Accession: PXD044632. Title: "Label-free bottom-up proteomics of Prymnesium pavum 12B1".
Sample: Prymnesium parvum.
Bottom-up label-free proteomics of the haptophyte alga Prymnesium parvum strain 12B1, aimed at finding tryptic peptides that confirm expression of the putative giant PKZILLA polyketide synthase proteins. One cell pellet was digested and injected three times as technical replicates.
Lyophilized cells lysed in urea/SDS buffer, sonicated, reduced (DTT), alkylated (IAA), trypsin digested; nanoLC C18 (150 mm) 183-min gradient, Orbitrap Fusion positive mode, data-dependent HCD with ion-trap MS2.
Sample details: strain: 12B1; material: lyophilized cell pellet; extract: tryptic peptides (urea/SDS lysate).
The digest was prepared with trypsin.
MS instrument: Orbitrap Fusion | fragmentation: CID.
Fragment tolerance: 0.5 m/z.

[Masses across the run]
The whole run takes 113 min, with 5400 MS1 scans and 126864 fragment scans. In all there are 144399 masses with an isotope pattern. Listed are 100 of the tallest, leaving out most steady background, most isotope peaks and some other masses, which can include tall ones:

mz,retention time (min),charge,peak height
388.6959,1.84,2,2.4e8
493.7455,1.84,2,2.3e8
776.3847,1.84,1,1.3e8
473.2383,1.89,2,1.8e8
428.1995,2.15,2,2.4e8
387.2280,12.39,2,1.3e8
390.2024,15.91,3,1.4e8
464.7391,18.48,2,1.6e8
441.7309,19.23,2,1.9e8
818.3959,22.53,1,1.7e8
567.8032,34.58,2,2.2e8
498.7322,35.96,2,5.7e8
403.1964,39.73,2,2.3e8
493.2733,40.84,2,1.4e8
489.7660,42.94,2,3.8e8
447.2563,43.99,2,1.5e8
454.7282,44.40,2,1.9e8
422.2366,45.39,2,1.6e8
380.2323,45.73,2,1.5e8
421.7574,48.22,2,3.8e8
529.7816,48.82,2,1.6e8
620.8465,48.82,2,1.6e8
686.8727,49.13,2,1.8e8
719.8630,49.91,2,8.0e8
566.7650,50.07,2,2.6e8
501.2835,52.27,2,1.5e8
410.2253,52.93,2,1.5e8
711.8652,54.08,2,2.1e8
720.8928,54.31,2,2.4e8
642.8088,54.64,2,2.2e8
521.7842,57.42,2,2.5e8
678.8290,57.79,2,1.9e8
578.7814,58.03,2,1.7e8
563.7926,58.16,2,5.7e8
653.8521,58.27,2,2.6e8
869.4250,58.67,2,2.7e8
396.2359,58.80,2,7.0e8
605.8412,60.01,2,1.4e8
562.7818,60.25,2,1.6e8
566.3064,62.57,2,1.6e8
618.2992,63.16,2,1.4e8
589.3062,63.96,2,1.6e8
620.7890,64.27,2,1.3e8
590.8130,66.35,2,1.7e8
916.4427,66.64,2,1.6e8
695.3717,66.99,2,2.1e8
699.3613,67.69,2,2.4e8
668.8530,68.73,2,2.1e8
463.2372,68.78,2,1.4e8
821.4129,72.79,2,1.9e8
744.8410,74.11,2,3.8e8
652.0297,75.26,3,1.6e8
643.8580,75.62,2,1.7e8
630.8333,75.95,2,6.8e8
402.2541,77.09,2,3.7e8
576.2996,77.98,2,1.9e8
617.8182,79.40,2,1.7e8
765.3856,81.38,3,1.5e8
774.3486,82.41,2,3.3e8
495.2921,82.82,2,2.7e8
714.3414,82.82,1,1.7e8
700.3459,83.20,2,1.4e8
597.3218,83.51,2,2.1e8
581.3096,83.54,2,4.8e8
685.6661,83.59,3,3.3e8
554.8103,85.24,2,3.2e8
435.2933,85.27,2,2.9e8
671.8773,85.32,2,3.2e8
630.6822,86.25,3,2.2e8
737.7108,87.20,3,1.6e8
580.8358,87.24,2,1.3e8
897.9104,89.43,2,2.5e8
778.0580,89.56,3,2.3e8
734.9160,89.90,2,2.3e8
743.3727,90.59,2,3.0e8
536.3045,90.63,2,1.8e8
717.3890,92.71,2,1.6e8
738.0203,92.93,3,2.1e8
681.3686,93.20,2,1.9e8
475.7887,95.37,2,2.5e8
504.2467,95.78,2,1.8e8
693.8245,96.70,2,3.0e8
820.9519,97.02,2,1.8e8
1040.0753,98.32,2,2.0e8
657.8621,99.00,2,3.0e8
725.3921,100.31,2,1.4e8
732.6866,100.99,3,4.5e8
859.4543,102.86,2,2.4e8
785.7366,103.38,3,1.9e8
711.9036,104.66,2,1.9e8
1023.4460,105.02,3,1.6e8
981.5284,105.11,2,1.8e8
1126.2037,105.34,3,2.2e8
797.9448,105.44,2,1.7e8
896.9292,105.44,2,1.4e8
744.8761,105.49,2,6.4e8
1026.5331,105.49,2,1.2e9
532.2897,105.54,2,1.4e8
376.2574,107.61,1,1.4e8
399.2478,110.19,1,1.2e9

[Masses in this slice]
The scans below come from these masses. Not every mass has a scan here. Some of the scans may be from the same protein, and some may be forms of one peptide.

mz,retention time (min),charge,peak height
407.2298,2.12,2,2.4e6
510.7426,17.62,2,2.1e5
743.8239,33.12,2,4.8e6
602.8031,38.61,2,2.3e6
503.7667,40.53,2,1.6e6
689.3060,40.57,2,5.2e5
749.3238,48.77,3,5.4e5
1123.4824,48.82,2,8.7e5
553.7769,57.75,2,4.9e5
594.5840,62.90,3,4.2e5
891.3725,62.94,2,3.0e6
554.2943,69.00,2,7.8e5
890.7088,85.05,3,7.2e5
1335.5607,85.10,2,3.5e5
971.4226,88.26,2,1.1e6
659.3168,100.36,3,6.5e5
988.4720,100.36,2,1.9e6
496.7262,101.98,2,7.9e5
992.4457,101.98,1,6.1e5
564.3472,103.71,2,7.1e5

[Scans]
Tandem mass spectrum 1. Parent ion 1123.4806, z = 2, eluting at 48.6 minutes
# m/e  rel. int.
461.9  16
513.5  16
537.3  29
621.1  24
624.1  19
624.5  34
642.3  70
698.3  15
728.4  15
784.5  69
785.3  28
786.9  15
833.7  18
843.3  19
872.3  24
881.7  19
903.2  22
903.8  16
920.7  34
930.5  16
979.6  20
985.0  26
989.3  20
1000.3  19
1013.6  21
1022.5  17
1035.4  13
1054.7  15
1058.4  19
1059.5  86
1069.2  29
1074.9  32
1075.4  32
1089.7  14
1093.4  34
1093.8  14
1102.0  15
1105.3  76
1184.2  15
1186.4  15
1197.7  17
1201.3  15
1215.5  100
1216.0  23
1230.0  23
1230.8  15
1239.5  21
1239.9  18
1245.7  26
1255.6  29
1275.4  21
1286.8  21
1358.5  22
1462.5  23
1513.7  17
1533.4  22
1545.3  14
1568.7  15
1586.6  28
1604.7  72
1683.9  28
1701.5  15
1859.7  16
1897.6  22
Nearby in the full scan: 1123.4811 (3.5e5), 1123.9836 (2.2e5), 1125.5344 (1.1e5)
Rank 1: IGESGGPGESC(+57.02)PTSGC(+57.02)APPVDSK
Confidence: strong
From: Cellulase (AB1Y20_019699, A0AB34JRP6)
Peak assignments: 1215.5 [y12+], 1604.7 [b17+], 642.3 [y6+], 784.5 [b9+], 1586.6 [b17-H2O+], 1462.5 [y14+], 1358.5 [y13-NH3+], 843.3 [a10+], 930.5 [y9+], 1859.7 [y19+], 1701.5 [b18+]

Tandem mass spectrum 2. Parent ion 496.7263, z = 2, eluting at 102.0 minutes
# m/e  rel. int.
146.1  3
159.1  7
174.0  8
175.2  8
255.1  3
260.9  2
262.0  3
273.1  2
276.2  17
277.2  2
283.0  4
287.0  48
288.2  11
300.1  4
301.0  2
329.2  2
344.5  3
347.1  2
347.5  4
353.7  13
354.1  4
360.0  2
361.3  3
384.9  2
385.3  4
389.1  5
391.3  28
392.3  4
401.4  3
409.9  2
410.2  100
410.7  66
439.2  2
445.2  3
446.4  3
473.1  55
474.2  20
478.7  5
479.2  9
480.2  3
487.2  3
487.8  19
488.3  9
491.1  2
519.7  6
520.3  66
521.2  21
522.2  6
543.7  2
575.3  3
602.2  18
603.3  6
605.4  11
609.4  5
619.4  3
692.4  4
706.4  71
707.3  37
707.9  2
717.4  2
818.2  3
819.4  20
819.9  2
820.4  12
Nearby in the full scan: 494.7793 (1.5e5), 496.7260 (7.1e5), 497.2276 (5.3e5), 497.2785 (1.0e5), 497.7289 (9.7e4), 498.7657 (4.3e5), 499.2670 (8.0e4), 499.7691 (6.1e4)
Rank 1: (+42.01)-MLWEDTR
Confidence: very strong
From: Cellulase (AB1Y20_019699, A0AB34JRP6)
Peak assignments: 410.2 [y6++], 706.4 [y5+], 520.3 [y4+], 473.1 [b3+], 287.0 [b2+], 707.3 [y5+ M+1], 391.3 [y3+], 521.2 [y4+ M+1], 819.4 [y6+], 474.2 [b3+ M+1], 487.8 [parent-H2O++], 602.2 [b4+], 276.2 [y2+], 353.7 [y5++], 175.2 [y1+], 174.0 [b1+], 159.1 [immonium W], 603.3 [b4+ M+1], 392.3 [y3+ M+1], 445.2 [a3+], 146.1 [a1+], 717.4 [b5+]

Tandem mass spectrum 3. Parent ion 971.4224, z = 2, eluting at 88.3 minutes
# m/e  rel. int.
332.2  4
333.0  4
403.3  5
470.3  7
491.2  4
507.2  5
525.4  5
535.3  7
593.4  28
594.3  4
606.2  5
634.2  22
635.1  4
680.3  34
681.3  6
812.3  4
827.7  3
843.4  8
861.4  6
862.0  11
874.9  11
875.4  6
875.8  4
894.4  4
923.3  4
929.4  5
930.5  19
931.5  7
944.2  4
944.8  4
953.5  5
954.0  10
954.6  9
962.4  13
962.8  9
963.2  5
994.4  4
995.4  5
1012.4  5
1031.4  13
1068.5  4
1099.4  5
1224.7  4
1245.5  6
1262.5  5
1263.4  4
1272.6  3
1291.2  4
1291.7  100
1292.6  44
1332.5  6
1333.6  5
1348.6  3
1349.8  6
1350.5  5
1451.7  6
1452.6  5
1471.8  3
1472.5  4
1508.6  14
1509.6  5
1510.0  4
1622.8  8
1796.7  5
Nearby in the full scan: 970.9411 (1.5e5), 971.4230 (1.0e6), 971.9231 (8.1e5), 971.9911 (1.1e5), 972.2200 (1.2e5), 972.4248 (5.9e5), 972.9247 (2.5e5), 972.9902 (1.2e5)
Rank 1: GYVNGC(+57.02)PYTSYSPYWK
Confidence: very strong
From: Uncharacterized protein (AB1Y20_002388, A0AB34J8X6)
Peak assignments: 1291.7 [y10+], 1292.6 [y10+ M+1], 680.3 [y5+], 593.4 [y4+], 634.2 [b6-NH3+], 930.5 [y7+], 1508.6 [y12+], 1031.4 [y8+], 962.4 [parent-H2O++], 843.4 [y6+], 1622.8 [y13+], 931.5 [y7+ M+1], 681.3 [y5+ M+1], 1245.5 [b11-NH3+], 1451.7 [y11+], 1332.5 [b12-NH3+], 861.4 [y14++], 1262.5 [b11+], 1012.4 [b9+], 995.4 [b9-NH3+], 1509.6 [y12+ M+1], 1452.6 [y11+ M+1], 1333.6 [b12-NH3+ M+1], 1099.4 [b10+], 594.3 [y4+ M+1], 491.2 [b5+], 994.4 [b9-H2O+], 894.4 [b8-NH3+], 1263.4 [b11+ M+1], 635.1 [b6-NH3+ M+1]

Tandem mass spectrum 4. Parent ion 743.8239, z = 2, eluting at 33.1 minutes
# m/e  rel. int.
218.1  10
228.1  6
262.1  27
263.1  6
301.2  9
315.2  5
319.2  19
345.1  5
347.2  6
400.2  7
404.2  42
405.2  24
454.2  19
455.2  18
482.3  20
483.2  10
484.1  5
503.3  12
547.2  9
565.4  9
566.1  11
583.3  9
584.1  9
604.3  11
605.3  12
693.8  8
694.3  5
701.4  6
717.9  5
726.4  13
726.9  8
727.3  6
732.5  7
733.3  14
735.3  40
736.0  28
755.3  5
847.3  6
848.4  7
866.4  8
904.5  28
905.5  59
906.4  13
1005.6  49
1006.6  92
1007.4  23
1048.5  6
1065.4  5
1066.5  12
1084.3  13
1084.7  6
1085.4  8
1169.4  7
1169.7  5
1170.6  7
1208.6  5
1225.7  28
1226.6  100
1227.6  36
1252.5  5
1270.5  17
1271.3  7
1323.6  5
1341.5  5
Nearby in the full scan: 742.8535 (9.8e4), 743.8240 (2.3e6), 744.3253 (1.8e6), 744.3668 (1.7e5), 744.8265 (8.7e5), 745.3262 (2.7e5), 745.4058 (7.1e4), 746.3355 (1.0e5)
Rank 1: TC(+57.02)GYTGDQTVGEAK
Confidence: very strong
From: Uncharacterized protein (AB1Y20_002388, A0AB34J8X6)
Peak assignments: 1005.6 [y10+], 404.2 [y4+], 735.3 [parent-H2O++], 904.5 [y9+], 1225.7 [y12+], 262.1 [b2+], 482.3 [b4+], 319.2 [b3+], 454.2 [a4+], 1066.5 [b10-NH3+], 503.3 [y5+], 604.3 [y6+ or y12-H2O++], 218.1 [y2+], 583.3 [b5+], 565.4 [b5-H2O+], 301.2 [b3-H2O+], 866.4 [b8-NH3+], 732.5 [y7+], 347.2 [y3+], 1323.6 [b13-NH3+], 1065.4 [b10-H2O+], 1252.5 [b12-NH3+], 1208.6 [y12-NH3+], 755.3 [b7+]

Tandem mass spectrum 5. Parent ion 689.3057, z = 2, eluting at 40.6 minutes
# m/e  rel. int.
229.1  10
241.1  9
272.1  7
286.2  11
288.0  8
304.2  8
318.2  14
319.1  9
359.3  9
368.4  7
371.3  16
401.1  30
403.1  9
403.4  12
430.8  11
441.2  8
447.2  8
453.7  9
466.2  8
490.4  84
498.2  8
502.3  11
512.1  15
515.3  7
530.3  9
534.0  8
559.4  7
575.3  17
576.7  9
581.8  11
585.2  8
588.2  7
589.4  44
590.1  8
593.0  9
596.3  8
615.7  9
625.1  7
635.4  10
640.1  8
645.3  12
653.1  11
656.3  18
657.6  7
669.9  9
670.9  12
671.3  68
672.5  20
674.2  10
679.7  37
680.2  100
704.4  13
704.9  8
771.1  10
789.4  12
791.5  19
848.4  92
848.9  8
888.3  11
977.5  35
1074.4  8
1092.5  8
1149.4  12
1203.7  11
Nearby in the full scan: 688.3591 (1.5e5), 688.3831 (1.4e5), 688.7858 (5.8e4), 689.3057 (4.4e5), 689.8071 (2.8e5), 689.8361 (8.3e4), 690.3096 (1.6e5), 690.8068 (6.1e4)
Rank 1: LDGDEGSDVSVER
Confidence: very strong
From: Phosphoribosyltransferase domain-containing protein (AB1Y20_000772, A0AB34KA28)
Peak assignments: 680.2 [parent-H2O++], 848.4 [y8+], 490.4 [y4+], 589.4 [y5+], 977.5 [y9+], 401.1 [b4+], 791.5 [y7+], 656.3 [b7-H2O+], 575.3 [y11++], 704.4 [y6+], 403.4 [y3+], 789.4 [b8+], 1149.4 [y11+], 888.3 [b9+], 502.3 [a5+], 1203.7 [b12+], 286.2 [b3+], 229.1 [b2+], 674.2 [b7+], 530.3 [b5+], 1092.5 [y10+], 304.2 [y2+]

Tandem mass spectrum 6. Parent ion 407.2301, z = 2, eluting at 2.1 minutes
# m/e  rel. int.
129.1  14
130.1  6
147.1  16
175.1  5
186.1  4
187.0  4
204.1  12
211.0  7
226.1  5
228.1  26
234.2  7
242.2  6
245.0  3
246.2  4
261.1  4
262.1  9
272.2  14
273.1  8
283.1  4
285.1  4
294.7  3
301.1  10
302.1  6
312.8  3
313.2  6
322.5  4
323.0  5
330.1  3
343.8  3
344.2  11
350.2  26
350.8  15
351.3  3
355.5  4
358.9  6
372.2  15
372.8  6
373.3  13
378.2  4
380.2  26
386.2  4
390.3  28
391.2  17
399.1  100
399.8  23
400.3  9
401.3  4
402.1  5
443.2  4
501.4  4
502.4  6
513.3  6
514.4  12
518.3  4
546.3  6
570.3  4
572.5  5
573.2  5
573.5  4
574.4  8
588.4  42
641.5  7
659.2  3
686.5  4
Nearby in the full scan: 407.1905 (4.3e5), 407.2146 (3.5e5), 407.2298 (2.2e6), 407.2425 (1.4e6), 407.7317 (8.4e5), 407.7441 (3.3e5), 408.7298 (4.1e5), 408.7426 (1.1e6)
Rank 1: DGQLKPR
Confidence: strong
From: Hydroxymethylglutaryl-CoA synthase (AB1Y20_010897, A0AB34IQK4)
Peak assignments: 399.1 [parent-NH3++], 272.2 [y2+], 301.1 [b3+], 641.5 [y5+], 513.3 [y4+], 175.1 [y1+], 283.1 [b3-H2O+]

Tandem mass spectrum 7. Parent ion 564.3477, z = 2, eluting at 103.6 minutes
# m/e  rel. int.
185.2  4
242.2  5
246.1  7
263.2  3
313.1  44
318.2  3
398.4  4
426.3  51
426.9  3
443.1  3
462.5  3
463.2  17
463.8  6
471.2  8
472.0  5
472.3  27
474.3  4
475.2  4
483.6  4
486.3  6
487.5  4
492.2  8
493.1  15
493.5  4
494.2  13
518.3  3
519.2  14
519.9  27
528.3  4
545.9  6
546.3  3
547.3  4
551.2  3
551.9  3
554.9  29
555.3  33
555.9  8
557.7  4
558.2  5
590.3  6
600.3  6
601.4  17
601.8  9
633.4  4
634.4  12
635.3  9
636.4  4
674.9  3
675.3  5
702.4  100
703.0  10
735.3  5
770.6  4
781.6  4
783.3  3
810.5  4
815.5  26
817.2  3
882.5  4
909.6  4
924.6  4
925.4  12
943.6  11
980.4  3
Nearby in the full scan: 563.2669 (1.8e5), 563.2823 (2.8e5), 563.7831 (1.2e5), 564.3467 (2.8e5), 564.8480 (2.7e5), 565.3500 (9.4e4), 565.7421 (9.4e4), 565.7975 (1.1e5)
Rank 1: ALQLPIVFAR
Confidence: very strong
From: Phosphoribosyltransferase domain-containing protein (AB1Y20_000772, A0AB34KA28)
Peak assignments: 702.4 [y6+], 426.3 [b4+], 313.1 [b3+], 555.3 [parent-H2O++], 472.3 [y8++], 815.5 [y7+], 943.6 [y8+], 492.2 [y4+], 246.1 [y2+], 185.2 [b2+], 636.4 [b6+], 475.2 [y4-NH3+], 474.3 [y4-H2O+], 882.5 [b8+]

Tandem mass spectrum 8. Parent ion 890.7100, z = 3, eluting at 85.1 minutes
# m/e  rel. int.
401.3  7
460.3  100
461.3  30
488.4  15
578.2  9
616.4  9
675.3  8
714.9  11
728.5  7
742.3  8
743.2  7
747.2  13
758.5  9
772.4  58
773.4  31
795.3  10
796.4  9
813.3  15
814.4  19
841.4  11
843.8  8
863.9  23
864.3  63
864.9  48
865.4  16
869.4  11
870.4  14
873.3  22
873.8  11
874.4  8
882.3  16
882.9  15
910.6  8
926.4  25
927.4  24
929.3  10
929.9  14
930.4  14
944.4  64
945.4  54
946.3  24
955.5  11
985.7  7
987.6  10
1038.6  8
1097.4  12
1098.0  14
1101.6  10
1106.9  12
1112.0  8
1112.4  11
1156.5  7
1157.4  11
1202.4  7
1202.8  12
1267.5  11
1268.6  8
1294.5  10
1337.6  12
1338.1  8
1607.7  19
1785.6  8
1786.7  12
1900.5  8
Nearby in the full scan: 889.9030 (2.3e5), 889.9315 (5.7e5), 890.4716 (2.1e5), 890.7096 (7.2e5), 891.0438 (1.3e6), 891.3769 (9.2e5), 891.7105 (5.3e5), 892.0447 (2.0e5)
Rank 1: FEATFGC(+57.02)MPDSPNC(+57.02)AVNPSQPSEK
Confidence: strong
From: Cellulase (AB1Y20_019699, A0AB34JRP6)
Peak assignments: 460.3 [y4+], 944.4 [b8+], 864.3 [y16++], 772.4 [y7+], 773.4 [y7+ M+1], 461.3 [y4+ M+1], 926.4 [b8-H2O+], 813.3 [b7+], 929.9 [y17++], 869.4 [y8-NH3+], 795.3 [b7-H2O+], 578.2 [b5-H2O+], 843.8 [b15++], 675.3 [y6+], 1156.5 [b10+], 985.7 [y9+]

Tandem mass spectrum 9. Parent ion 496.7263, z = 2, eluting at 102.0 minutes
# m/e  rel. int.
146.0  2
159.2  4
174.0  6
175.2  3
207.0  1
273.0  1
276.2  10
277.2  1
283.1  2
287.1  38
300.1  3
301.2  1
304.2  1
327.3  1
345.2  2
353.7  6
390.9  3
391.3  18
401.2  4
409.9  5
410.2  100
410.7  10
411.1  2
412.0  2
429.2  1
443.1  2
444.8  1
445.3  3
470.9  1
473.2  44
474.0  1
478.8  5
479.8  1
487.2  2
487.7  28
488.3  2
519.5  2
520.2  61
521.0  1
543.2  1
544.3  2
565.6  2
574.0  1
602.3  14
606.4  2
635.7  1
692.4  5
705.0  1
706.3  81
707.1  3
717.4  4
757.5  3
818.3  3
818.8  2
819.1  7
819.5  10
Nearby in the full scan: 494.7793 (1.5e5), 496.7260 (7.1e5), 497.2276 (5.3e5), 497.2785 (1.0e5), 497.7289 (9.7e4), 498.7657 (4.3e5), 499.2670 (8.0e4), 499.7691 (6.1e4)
The same precursor as scan 2 and at about the same time. Shared peaks include scan 2's b5+, y2+, y3+, y4+, y5+, y5++, y6+ and y6++.
Rank 1: (+42.01)-MLWEDTR
Confidence: very strong
From: Cellulase (AB1Y20_019699, A0AB34JRP6)
Peak assignments: 410.2 [y6++], 706.3 [y5+], 520.2 [y4+], 473.2 [b3+], 287.1 [b2+], 487.7 [parent-H2O++], 391.3 [y3+], 602.3 [b4+], 819.5 [y6+], 276.2 [y2+], 353.7 [y5++], 174.0 [b1+], 159.2 [immonium W], 717.4 [b5+], 818.3 [b6+], 445.3 [a3+], 474.0 [b3+ M+1]

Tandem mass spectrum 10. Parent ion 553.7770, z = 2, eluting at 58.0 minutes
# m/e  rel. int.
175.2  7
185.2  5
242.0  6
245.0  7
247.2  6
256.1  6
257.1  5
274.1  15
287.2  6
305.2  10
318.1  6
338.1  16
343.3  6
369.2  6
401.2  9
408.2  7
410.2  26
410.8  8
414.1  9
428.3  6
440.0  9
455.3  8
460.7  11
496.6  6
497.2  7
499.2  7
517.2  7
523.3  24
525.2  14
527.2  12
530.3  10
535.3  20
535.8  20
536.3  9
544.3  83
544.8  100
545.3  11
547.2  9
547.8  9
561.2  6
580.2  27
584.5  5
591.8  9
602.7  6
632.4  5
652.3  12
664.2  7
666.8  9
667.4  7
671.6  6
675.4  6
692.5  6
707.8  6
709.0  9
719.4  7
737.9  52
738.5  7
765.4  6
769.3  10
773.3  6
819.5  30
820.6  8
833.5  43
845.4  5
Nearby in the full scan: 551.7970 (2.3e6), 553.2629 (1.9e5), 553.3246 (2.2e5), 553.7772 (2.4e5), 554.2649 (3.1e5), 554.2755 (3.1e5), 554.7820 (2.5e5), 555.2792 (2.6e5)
Rank 1: LC(+57.02)TSDELLR
Confidence: moderate
From: C-type lectin domain-containing protein (AB1Y20_023674, A0AB34JF81), if the peptide is right
Peak assignments: 544.8 [parent-H2O++], 833.5 [y7+], 819.5 [b7+], 274.1 [b2+], 530.3 [y4+], 401.2 [y3+], 820.6 [b7+ M+1], 175.2 [y1+], 256.1 [b2-H2O+]

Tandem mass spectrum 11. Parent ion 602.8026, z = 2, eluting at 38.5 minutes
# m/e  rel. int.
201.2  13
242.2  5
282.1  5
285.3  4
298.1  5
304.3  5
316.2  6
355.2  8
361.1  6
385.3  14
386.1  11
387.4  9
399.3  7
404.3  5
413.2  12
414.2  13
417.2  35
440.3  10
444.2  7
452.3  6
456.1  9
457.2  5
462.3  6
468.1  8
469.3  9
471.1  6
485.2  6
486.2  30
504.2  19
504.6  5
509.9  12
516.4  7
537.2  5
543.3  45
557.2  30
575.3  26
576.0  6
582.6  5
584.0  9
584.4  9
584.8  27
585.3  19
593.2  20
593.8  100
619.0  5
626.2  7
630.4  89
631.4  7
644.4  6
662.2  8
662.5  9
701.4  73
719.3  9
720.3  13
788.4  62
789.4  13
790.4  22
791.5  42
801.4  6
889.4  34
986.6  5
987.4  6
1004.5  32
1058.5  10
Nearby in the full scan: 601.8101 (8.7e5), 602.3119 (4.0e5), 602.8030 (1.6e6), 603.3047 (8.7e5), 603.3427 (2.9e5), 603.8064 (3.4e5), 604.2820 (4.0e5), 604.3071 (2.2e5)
Rank 1: LSDTSASPDLAK
Confidence: very strong
From: Uncharacterized protein (AB1Y20_002388, A0AB34J8X6)
Peak assignments: 593.8 [parent-H2O++], 630.4 [y6+], 701.4 [y7+], 788.4 [y8+], 543.3 [y5+], 417.2 [b4+], 889.4 [y9+], 1004.5 [y10+], 486.2 [b5-H2O+], 557.2 [b6-H2O+], 575.3 [b6+], 504.2 [b5+], 201.2 [b2+], 789.4 [y8+ M+1], 1058.5 [b11+], 662.2 [b7+], 399.3 [b4-H2O+], 631.4 [y6+ M+1], 644.4 [b7-H2O+], 316.2 [b3+], 298.1 [b3-H2O+], 986.6 [y10-H2O+]

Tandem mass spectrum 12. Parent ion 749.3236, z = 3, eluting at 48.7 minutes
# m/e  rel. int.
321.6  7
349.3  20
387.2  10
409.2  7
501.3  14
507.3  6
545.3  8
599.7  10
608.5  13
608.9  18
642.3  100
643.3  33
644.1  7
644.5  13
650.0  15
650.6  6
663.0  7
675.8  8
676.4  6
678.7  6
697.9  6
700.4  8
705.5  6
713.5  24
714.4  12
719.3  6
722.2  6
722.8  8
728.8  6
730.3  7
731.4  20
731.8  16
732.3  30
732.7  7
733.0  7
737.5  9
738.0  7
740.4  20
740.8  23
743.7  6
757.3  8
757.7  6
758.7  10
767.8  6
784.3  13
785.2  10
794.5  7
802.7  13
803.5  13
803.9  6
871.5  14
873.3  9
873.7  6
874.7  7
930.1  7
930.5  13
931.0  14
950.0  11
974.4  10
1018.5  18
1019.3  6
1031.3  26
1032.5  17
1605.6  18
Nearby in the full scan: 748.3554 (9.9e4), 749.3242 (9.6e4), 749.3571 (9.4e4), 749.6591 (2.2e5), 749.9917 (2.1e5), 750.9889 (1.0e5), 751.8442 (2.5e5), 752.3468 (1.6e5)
Same neutral mass as scan 1, in a different charge state and at about the same time. The peaks in common include scan 1's b9+, y6+ and y9+.
Rank 1: IGESGGPGESC(+57.02)PTSGC(+57.02)APPVDSK
Confidence: very strong
From: Cellulase (AB1Y20_019699, A0AB34JRP6)
Peak assignments: 642.3 [y6+], 643.3 [y6+ M+1], 732.3 [y14++], 1031.3 [b11+], 713.5 [y7+], 349.3 [y3+], 1032.5 [b11+ M+1], 650.0 [b14-H2O++], 871.5 [b10+], 501.3 [b6+], 784.3 [b9+], 608.5 [y12++], 802.7 [b17++], 930.5 [y9+], 714.4 [y7+ M+1], 387.2 [b4+], 974.4 [y20++], 873.3 [y8+ or y17++], 545.3 [y5+], 507.3 [b11-H2O++]

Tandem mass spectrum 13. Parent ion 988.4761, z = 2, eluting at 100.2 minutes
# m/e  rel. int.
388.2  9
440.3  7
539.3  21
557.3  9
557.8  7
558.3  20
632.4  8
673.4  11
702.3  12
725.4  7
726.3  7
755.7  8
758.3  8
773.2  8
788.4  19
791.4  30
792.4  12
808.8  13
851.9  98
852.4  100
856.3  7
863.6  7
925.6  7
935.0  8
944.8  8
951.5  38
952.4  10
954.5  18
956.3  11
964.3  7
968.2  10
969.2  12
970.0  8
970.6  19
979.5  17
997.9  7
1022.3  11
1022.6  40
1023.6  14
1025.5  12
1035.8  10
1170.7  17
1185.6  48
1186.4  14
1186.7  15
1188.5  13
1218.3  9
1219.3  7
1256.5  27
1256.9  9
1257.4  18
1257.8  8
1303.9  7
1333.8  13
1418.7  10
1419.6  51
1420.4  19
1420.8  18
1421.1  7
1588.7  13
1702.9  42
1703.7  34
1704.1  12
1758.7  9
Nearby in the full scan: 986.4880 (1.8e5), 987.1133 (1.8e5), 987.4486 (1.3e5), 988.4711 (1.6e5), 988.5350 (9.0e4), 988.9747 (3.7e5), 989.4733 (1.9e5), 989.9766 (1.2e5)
Rank 1: LC(+57.02)PSVYAYAYDDGIGLAK
Confidence: very strong
From: Cellulase (AB1Y20_019699, A0AB34JRP6)
Peak assignments: 852.4 [y16++], 1419.6 [y13+], 1185.6 [y11+], 1702.9 [y16+], 1022.6 [y10+], 951.5 [y9+], 1703.7 [y16+ M+1], 791.4 [b7+], 1256.5 [y12+], 539.3 [b5-H2O+], 558.3 [y6+], 788.4 [y8+], 1420.4 [y13+ M+1], 954.5 [b8+], 979.5 [parent-H2O++], 1170.7 [b10-H2O+], 1023.6 [y10+ M+1], 1186.4 [y11+ M+1], 1188.5 [b10+], 1588.7 [b14+], 792.4 [b7+ M+1], 1025.5 [b9+], 702.3 [b6-H2O+], 673.4 [y7+], 1418.7 [b12+], 952.4 [y9+ M+1], 557.3 [b5+], 1758.7 [b16+], 388.2 [y4+], 773.2 [b7-H2O+], 440.3 [b4-H2O+]

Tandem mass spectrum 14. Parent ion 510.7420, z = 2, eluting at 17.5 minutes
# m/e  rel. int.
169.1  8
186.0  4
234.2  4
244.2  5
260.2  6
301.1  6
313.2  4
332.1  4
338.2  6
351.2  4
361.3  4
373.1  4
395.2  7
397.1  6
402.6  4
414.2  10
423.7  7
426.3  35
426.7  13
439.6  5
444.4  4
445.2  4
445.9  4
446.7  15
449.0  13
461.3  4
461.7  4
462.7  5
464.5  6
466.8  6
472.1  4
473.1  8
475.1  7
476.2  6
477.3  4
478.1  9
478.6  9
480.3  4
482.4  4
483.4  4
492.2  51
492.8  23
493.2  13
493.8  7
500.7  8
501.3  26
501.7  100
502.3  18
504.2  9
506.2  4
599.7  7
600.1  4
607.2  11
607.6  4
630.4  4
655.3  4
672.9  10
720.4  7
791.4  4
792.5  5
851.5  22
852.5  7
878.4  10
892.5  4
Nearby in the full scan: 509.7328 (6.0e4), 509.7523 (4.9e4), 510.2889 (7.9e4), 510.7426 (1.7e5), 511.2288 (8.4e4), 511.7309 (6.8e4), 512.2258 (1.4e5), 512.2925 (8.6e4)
Rank 1: AASALSEDEK
Confidence: very strong
From: J domain-containing protein (AB1Y20_010873, A0AB34ISL2)
Peak assignments: 501.7 [parent-H2O++], 501.3 [b6+], 607.2 [y5+], 414.2 [b5+], 878.4 [y8+], 720.4 [y6+], 301.1 [b4+], 630.4 [b7+], 791.4 [y7+]

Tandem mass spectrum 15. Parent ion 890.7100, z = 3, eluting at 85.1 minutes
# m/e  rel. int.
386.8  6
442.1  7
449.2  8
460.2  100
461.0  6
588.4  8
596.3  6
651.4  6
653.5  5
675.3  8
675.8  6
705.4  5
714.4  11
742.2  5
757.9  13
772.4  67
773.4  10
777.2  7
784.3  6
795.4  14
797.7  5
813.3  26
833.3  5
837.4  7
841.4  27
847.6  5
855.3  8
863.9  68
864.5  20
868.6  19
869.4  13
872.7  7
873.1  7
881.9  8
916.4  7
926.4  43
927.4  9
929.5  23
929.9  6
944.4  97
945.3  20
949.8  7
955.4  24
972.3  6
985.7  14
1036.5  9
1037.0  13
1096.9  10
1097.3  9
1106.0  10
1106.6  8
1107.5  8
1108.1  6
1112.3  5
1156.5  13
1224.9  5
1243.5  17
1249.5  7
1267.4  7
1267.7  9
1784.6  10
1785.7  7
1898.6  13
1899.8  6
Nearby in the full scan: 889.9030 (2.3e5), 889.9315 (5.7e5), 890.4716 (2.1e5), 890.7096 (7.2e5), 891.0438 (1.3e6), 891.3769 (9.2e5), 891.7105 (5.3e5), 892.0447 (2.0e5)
The same precursor as scan 8 and at about the same time. Shared peaks include that scan's b8+, b10+, y4+, y6+, y7+, y9+, y16++ and y17++.
Rank 1: FEATFGC(+57.02)MPDSPNC(+57.02)AVNPSQPSEK
Confidence: very strong
From: Cellulase (AB1Y20_019699, A0AB34JRP6)
Peak assignments: 460.2 [y4+], 944.4 [b8+], 863.9 [y16++], 772.4 [y7+], 926.4 [b8-H2O+], 813.3 [b7+], 929.5 [y17++], 945.3 [b8+ M+1], 868.6 [y8-H2O+], 1243.5 [b11+], 795.4 [b7-H2O+], 985.7 [y9+], 757.9 [y14++], 869.4 [y8-H2O+ M+1], 1898.6 [b17+], 1156.5 [b10+], 714.4 [y13++], 1784.6 [b16+], 773.4 [y7+ M+1], 1106.0 [b20++], 1096.9 [b20-H2O++], 927.4 [b8-H2O+ M+1], 449.2 [b4+], 588.4 [y5+], 675.3 [y6+], 442.1 [y4-H2O+], 1785.7 [b16+ M+1], 916.4 [a8+], 949.8 [b17++], 461.0 [y4+ M+1], 596.3 [b5+], 386.8 [y7++], 653.5 [b6+], 705.4 [y13-H2O++]

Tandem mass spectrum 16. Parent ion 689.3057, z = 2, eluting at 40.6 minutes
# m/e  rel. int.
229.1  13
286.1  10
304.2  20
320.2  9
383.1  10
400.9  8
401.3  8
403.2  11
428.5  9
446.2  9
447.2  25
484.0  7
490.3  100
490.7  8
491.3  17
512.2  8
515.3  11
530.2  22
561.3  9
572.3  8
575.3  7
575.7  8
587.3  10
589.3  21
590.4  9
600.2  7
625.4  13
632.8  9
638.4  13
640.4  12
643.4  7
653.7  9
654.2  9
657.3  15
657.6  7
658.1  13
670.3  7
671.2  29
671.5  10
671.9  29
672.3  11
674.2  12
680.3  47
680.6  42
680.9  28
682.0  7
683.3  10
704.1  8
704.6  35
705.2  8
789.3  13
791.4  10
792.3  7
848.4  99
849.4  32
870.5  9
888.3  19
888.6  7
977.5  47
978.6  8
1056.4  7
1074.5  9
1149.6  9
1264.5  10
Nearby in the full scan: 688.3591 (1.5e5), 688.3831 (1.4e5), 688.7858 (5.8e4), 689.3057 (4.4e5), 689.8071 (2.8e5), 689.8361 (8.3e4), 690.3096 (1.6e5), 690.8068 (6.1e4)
Same precursor as scan 5 and at about the same time. Recurring here: that scan's y4+, y5+, y6+, y7+, y8+, y9+, y11+ and y11++.
Rank 1: LDGDEGSDVSVER
Confidence: very strong
From: Phosphoribosyltransferase domain-containing protein (AB1Y20_000772, A0AB34KA28)
Peak assignments: 490.3 [y4+], 848.4 [y8+], 680.3 [parent-H2O++], 977.5 [y9+], 704.6 [y6+], 849.4 [y8+ M+1], 530.2 [b5+], 589.3 [y5+], 304.2 [y2+], 888.3 [b9+], 789.3 [b8+], 229.1 [b2+], 674.2 [b7+], 403.2 [y3+], 791.4 [y7+], 286.1 [b3+], 1264.5 [y12+], 383.1 [b4-H2O+], 587.3 [b6+], 1149.6 [y11+], 590.4 [y5+ M+1], 632.8 [y12++], 1074.5 [b11+], 512.2 [b5-H2O+], 572.3 [y5-NH3+], 401.3 [b4+], 978.6 [y9+ M+1], 1056.4 [b11-H2O+], 575.3 [y11++]

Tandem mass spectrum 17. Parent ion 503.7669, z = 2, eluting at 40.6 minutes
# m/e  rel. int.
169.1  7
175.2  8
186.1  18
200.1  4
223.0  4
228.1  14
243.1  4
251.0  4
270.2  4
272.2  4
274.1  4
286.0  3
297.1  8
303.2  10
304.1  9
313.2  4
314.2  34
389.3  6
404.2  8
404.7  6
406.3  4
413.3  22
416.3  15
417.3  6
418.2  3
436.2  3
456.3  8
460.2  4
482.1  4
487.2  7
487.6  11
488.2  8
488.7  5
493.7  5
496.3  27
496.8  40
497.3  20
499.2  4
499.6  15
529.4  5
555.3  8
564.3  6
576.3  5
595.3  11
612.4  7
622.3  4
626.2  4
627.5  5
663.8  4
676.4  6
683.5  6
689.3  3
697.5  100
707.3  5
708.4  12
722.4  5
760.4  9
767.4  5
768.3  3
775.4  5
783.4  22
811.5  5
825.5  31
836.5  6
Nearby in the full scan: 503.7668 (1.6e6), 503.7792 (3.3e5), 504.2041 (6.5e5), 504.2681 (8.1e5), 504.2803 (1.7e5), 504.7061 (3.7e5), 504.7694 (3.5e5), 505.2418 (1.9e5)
Rank 1: none found

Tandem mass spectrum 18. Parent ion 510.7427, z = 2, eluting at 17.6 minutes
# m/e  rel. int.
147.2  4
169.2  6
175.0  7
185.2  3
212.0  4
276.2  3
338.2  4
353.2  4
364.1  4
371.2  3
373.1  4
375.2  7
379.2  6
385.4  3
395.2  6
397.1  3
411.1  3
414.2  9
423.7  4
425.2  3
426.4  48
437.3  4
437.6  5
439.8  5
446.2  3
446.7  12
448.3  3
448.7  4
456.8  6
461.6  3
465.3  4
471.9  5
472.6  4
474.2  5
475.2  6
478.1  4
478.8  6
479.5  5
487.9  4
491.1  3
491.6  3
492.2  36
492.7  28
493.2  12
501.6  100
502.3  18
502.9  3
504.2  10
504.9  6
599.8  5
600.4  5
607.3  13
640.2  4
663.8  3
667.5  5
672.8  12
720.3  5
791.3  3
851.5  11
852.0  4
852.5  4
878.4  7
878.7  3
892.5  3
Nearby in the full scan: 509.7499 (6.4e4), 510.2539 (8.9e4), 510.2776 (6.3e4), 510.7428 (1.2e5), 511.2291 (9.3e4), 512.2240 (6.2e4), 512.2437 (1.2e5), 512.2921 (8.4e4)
Same precursor as scan 14 and at about the same time. Recurring here: that scan's b5+, y5+, y6+ and y8+.
Rank 1: AASALSEDEK
Confidence: very strong
From: J domain-containing protein (AB1Y20_010873, A0AB34ISL2)
Peak assignments: 501.6 [parent-H2O++], 607.3 [y5+], 414.2 [b5+], 878.4 [y8+], 720.3 [y6+], 147.2 [y1+], 276.2 [y2+]

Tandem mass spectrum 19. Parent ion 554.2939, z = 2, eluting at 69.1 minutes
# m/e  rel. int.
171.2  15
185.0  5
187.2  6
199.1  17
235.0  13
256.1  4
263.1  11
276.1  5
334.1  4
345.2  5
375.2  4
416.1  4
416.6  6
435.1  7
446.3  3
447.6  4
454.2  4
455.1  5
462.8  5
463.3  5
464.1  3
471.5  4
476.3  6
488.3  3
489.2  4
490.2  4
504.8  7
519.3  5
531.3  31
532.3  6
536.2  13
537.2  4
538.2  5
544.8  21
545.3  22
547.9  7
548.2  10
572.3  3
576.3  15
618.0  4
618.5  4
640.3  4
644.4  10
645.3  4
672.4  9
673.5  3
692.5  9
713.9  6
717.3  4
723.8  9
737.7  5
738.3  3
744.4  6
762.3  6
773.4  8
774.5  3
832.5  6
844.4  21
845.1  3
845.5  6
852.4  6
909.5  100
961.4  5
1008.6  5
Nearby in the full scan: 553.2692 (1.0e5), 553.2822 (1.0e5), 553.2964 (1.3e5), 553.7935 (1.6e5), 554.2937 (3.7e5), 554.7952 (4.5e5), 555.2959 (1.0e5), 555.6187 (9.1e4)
Rank 1: VVGC(+57.02)GFLVEK
Confidence: very strong
From: Phosphoribosyltransferase domain-containing protein (AB1Y20_000772, A0AB34KA28)
Peak assignments: 909.5 [y8+], 545.3 [parent-H2O++], 199.1 [b2+], 171.2 [a2+], 692.5 [y6+], 852.4 [y7+], 832.5 [b8+], 276.1 [y2+], 961.4 [b9+], 1008.6 [y9+], 256.1 [b3+], 375.2 [y3+], 416.1 [b4+], 488.3 [y4+]

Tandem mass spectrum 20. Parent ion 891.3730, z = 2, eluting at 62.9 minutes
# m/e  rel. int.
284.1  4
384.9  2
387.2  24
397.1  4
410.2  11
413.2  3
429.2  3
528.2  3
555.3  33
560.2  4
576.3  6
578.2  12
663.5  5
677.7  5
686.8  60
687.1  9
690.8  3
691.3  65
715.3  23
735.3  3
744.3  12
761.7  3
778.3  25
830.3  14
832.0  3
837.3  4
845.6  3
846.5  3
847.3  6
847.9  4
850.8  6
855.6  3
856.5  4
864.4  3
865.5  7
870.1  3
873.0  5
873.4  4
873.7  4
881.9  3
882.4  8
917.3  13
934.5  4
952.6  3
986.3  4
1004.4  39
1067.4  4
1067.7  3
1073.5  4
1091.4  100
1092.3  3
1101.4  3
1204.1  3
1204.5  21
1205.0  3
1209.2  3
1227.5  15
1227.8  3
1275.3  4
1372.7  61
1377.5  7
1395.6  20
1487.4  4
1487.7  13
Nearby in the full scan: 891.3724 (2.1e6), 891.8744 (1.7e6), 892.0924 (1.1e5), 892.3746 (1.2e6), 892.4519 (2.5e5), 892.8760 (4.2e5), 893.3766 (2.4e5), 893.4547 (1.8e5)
Rank 1: MYDPALSSSDC(+57.02)PAPDR
Confidence: very strong
From: Uncharacterized protein (AB1Y20_002388, A0AB34J8X6)
Peak assignments: 1091.4 [y10+], 691.3 [b6+], 1372.7 [y13+], 686.8 [y13++], 1004.4 [y9+], 555.3 [y5+], 778.3 [b7+], 387.2 [y3+], 715.3 [y6+], 1204.5 [y11+], 1395.6 [b13+], 1227.5 [b11+], 830.3 [y7+], 917.3 [y8+], 1487.7 [y14+], 578.2 [b5+], 744.3 [y14++], 410.2 [b3+], 882.4 [parent-H2O++], 865.5 [b8+], 1377.5 [b13-H2O+], 847.3 [b8-H2O+], 1067.4 [b10+], 934.5 [b9-H2O+], 1073.5 [y10-H2O+], 560.2 [b5-H2O+], 1092.3 [y10+ M+1]

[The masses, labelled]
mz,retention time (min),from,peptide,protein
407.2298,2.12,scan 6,DGQLKPR,Hydroxymethylglutaryl-CoA synthase (A0AB34IQK4)
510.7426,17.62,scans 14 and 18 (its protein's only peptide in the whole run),AASALSEDEK,J domain-containing protein (A0AB34ISL2) (rests on one peptide)
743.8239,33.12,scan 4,TC(+57.02)GYTGDQTVGEAK,Uncharacterized protein (A0AB34J8X6)
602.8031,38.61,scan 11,LSDTSASPDLAK,Uncharacterized protein (A0AB34J8X6)
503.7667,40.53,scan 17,no label,-
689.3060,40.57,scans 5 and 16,LDGDEGSDVSVER,Phosphoribosyltransferase domain-containing protein (A0AB34KA28)
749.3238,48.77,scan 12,IGESGGPGESC(+57.02)PTSGC(+57.02)APPVDSK,Cellulase (A0AB34JRP6)
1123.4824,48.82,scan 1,IGESGGPGESC(+57.02)PTSGC(+57.02)APPVDSK,Cellulase (A0AB34JRP6)
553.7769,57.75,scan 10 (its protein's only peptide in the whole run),LC(+57.02)TSDELLR (uncertain),"C-type lectin domain-containing protein (A0AB34JF81), if the peptide is right (rests on one peptide)"
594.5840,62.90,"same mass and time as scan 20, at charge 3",MYDPALSSSDC(+57.02)PAPDR,Uncharacterized protein (A0AB34J8X6)
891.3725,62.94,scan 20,MYDPALSSSDC(+57.02)PAPDR,Uncharacterized protein (A0AB34J8X6)
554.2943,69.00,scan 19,VVGC(+57.02)GFLVEK,Phosphoribosyltransferase domain-containing protein (A0AB34KA28)
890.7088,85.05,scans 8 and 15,FEATFGC(+57.02)MPDSPNC(+57.02)AVNPSQPSEK,Cellulase (A0AB34JRP6)
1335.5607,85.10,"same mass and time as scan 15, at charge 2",FEATFGC(+57.02)MPDSPNC(+57.02)AVNPSQPSEK,Cellulase (A0AB34JRP6)
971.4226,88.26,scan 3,GYVNGC(+57.02)PYTSYSPYWK,Uncharacterized protein (A0AB34J8X6)
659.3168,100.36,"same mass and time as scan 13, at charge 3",LC(+57.02)PSVYAYAYDDGIGLAK,Cellulase (A0AB34JRP6)
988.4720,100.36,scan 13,LC(+57.02)PSVYAYAYDDGIGLAK,Cellulase (A0AB34JRP6)
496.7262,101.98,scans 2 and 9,(+42.01)-MLWEDTR,Cellulase (A0AB34JRP6)
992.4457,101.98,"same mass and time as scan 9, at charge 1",(+42.01)-MLWEDTR,Cellulase (A0AB34JRP6)
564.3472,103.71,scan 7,ALQLPIVFAR,Phosphoribosyltransferase domain-containing protein (A0AB34KA28)

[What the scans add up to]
- Scans 1, 2, 8, 9, 12, 13 and 15: 4 peptides of Cellulase (AB1Y20_019699, A0AB34JRP6). These scans cover residues 1-7, 132-178 and 307-324 of its 339 residues.
- Scans 3, 4, 11 and 20: 4 peptides of Uncharacterized protein (AB1Y20_002388, A0AB34J8X6). These scans cover residues 231-246, 249-264, 404-417 and 1571-1582 of its 2386 residues.
- Scans 5, 7, 16 and 19: 3 peptides of Phosphoribosyltransferase domain-containing protein (AB1Y20_000772, A0AB34KA28). These scans cover residues 131-143, 566-575 and 641-650 of its 770 residues.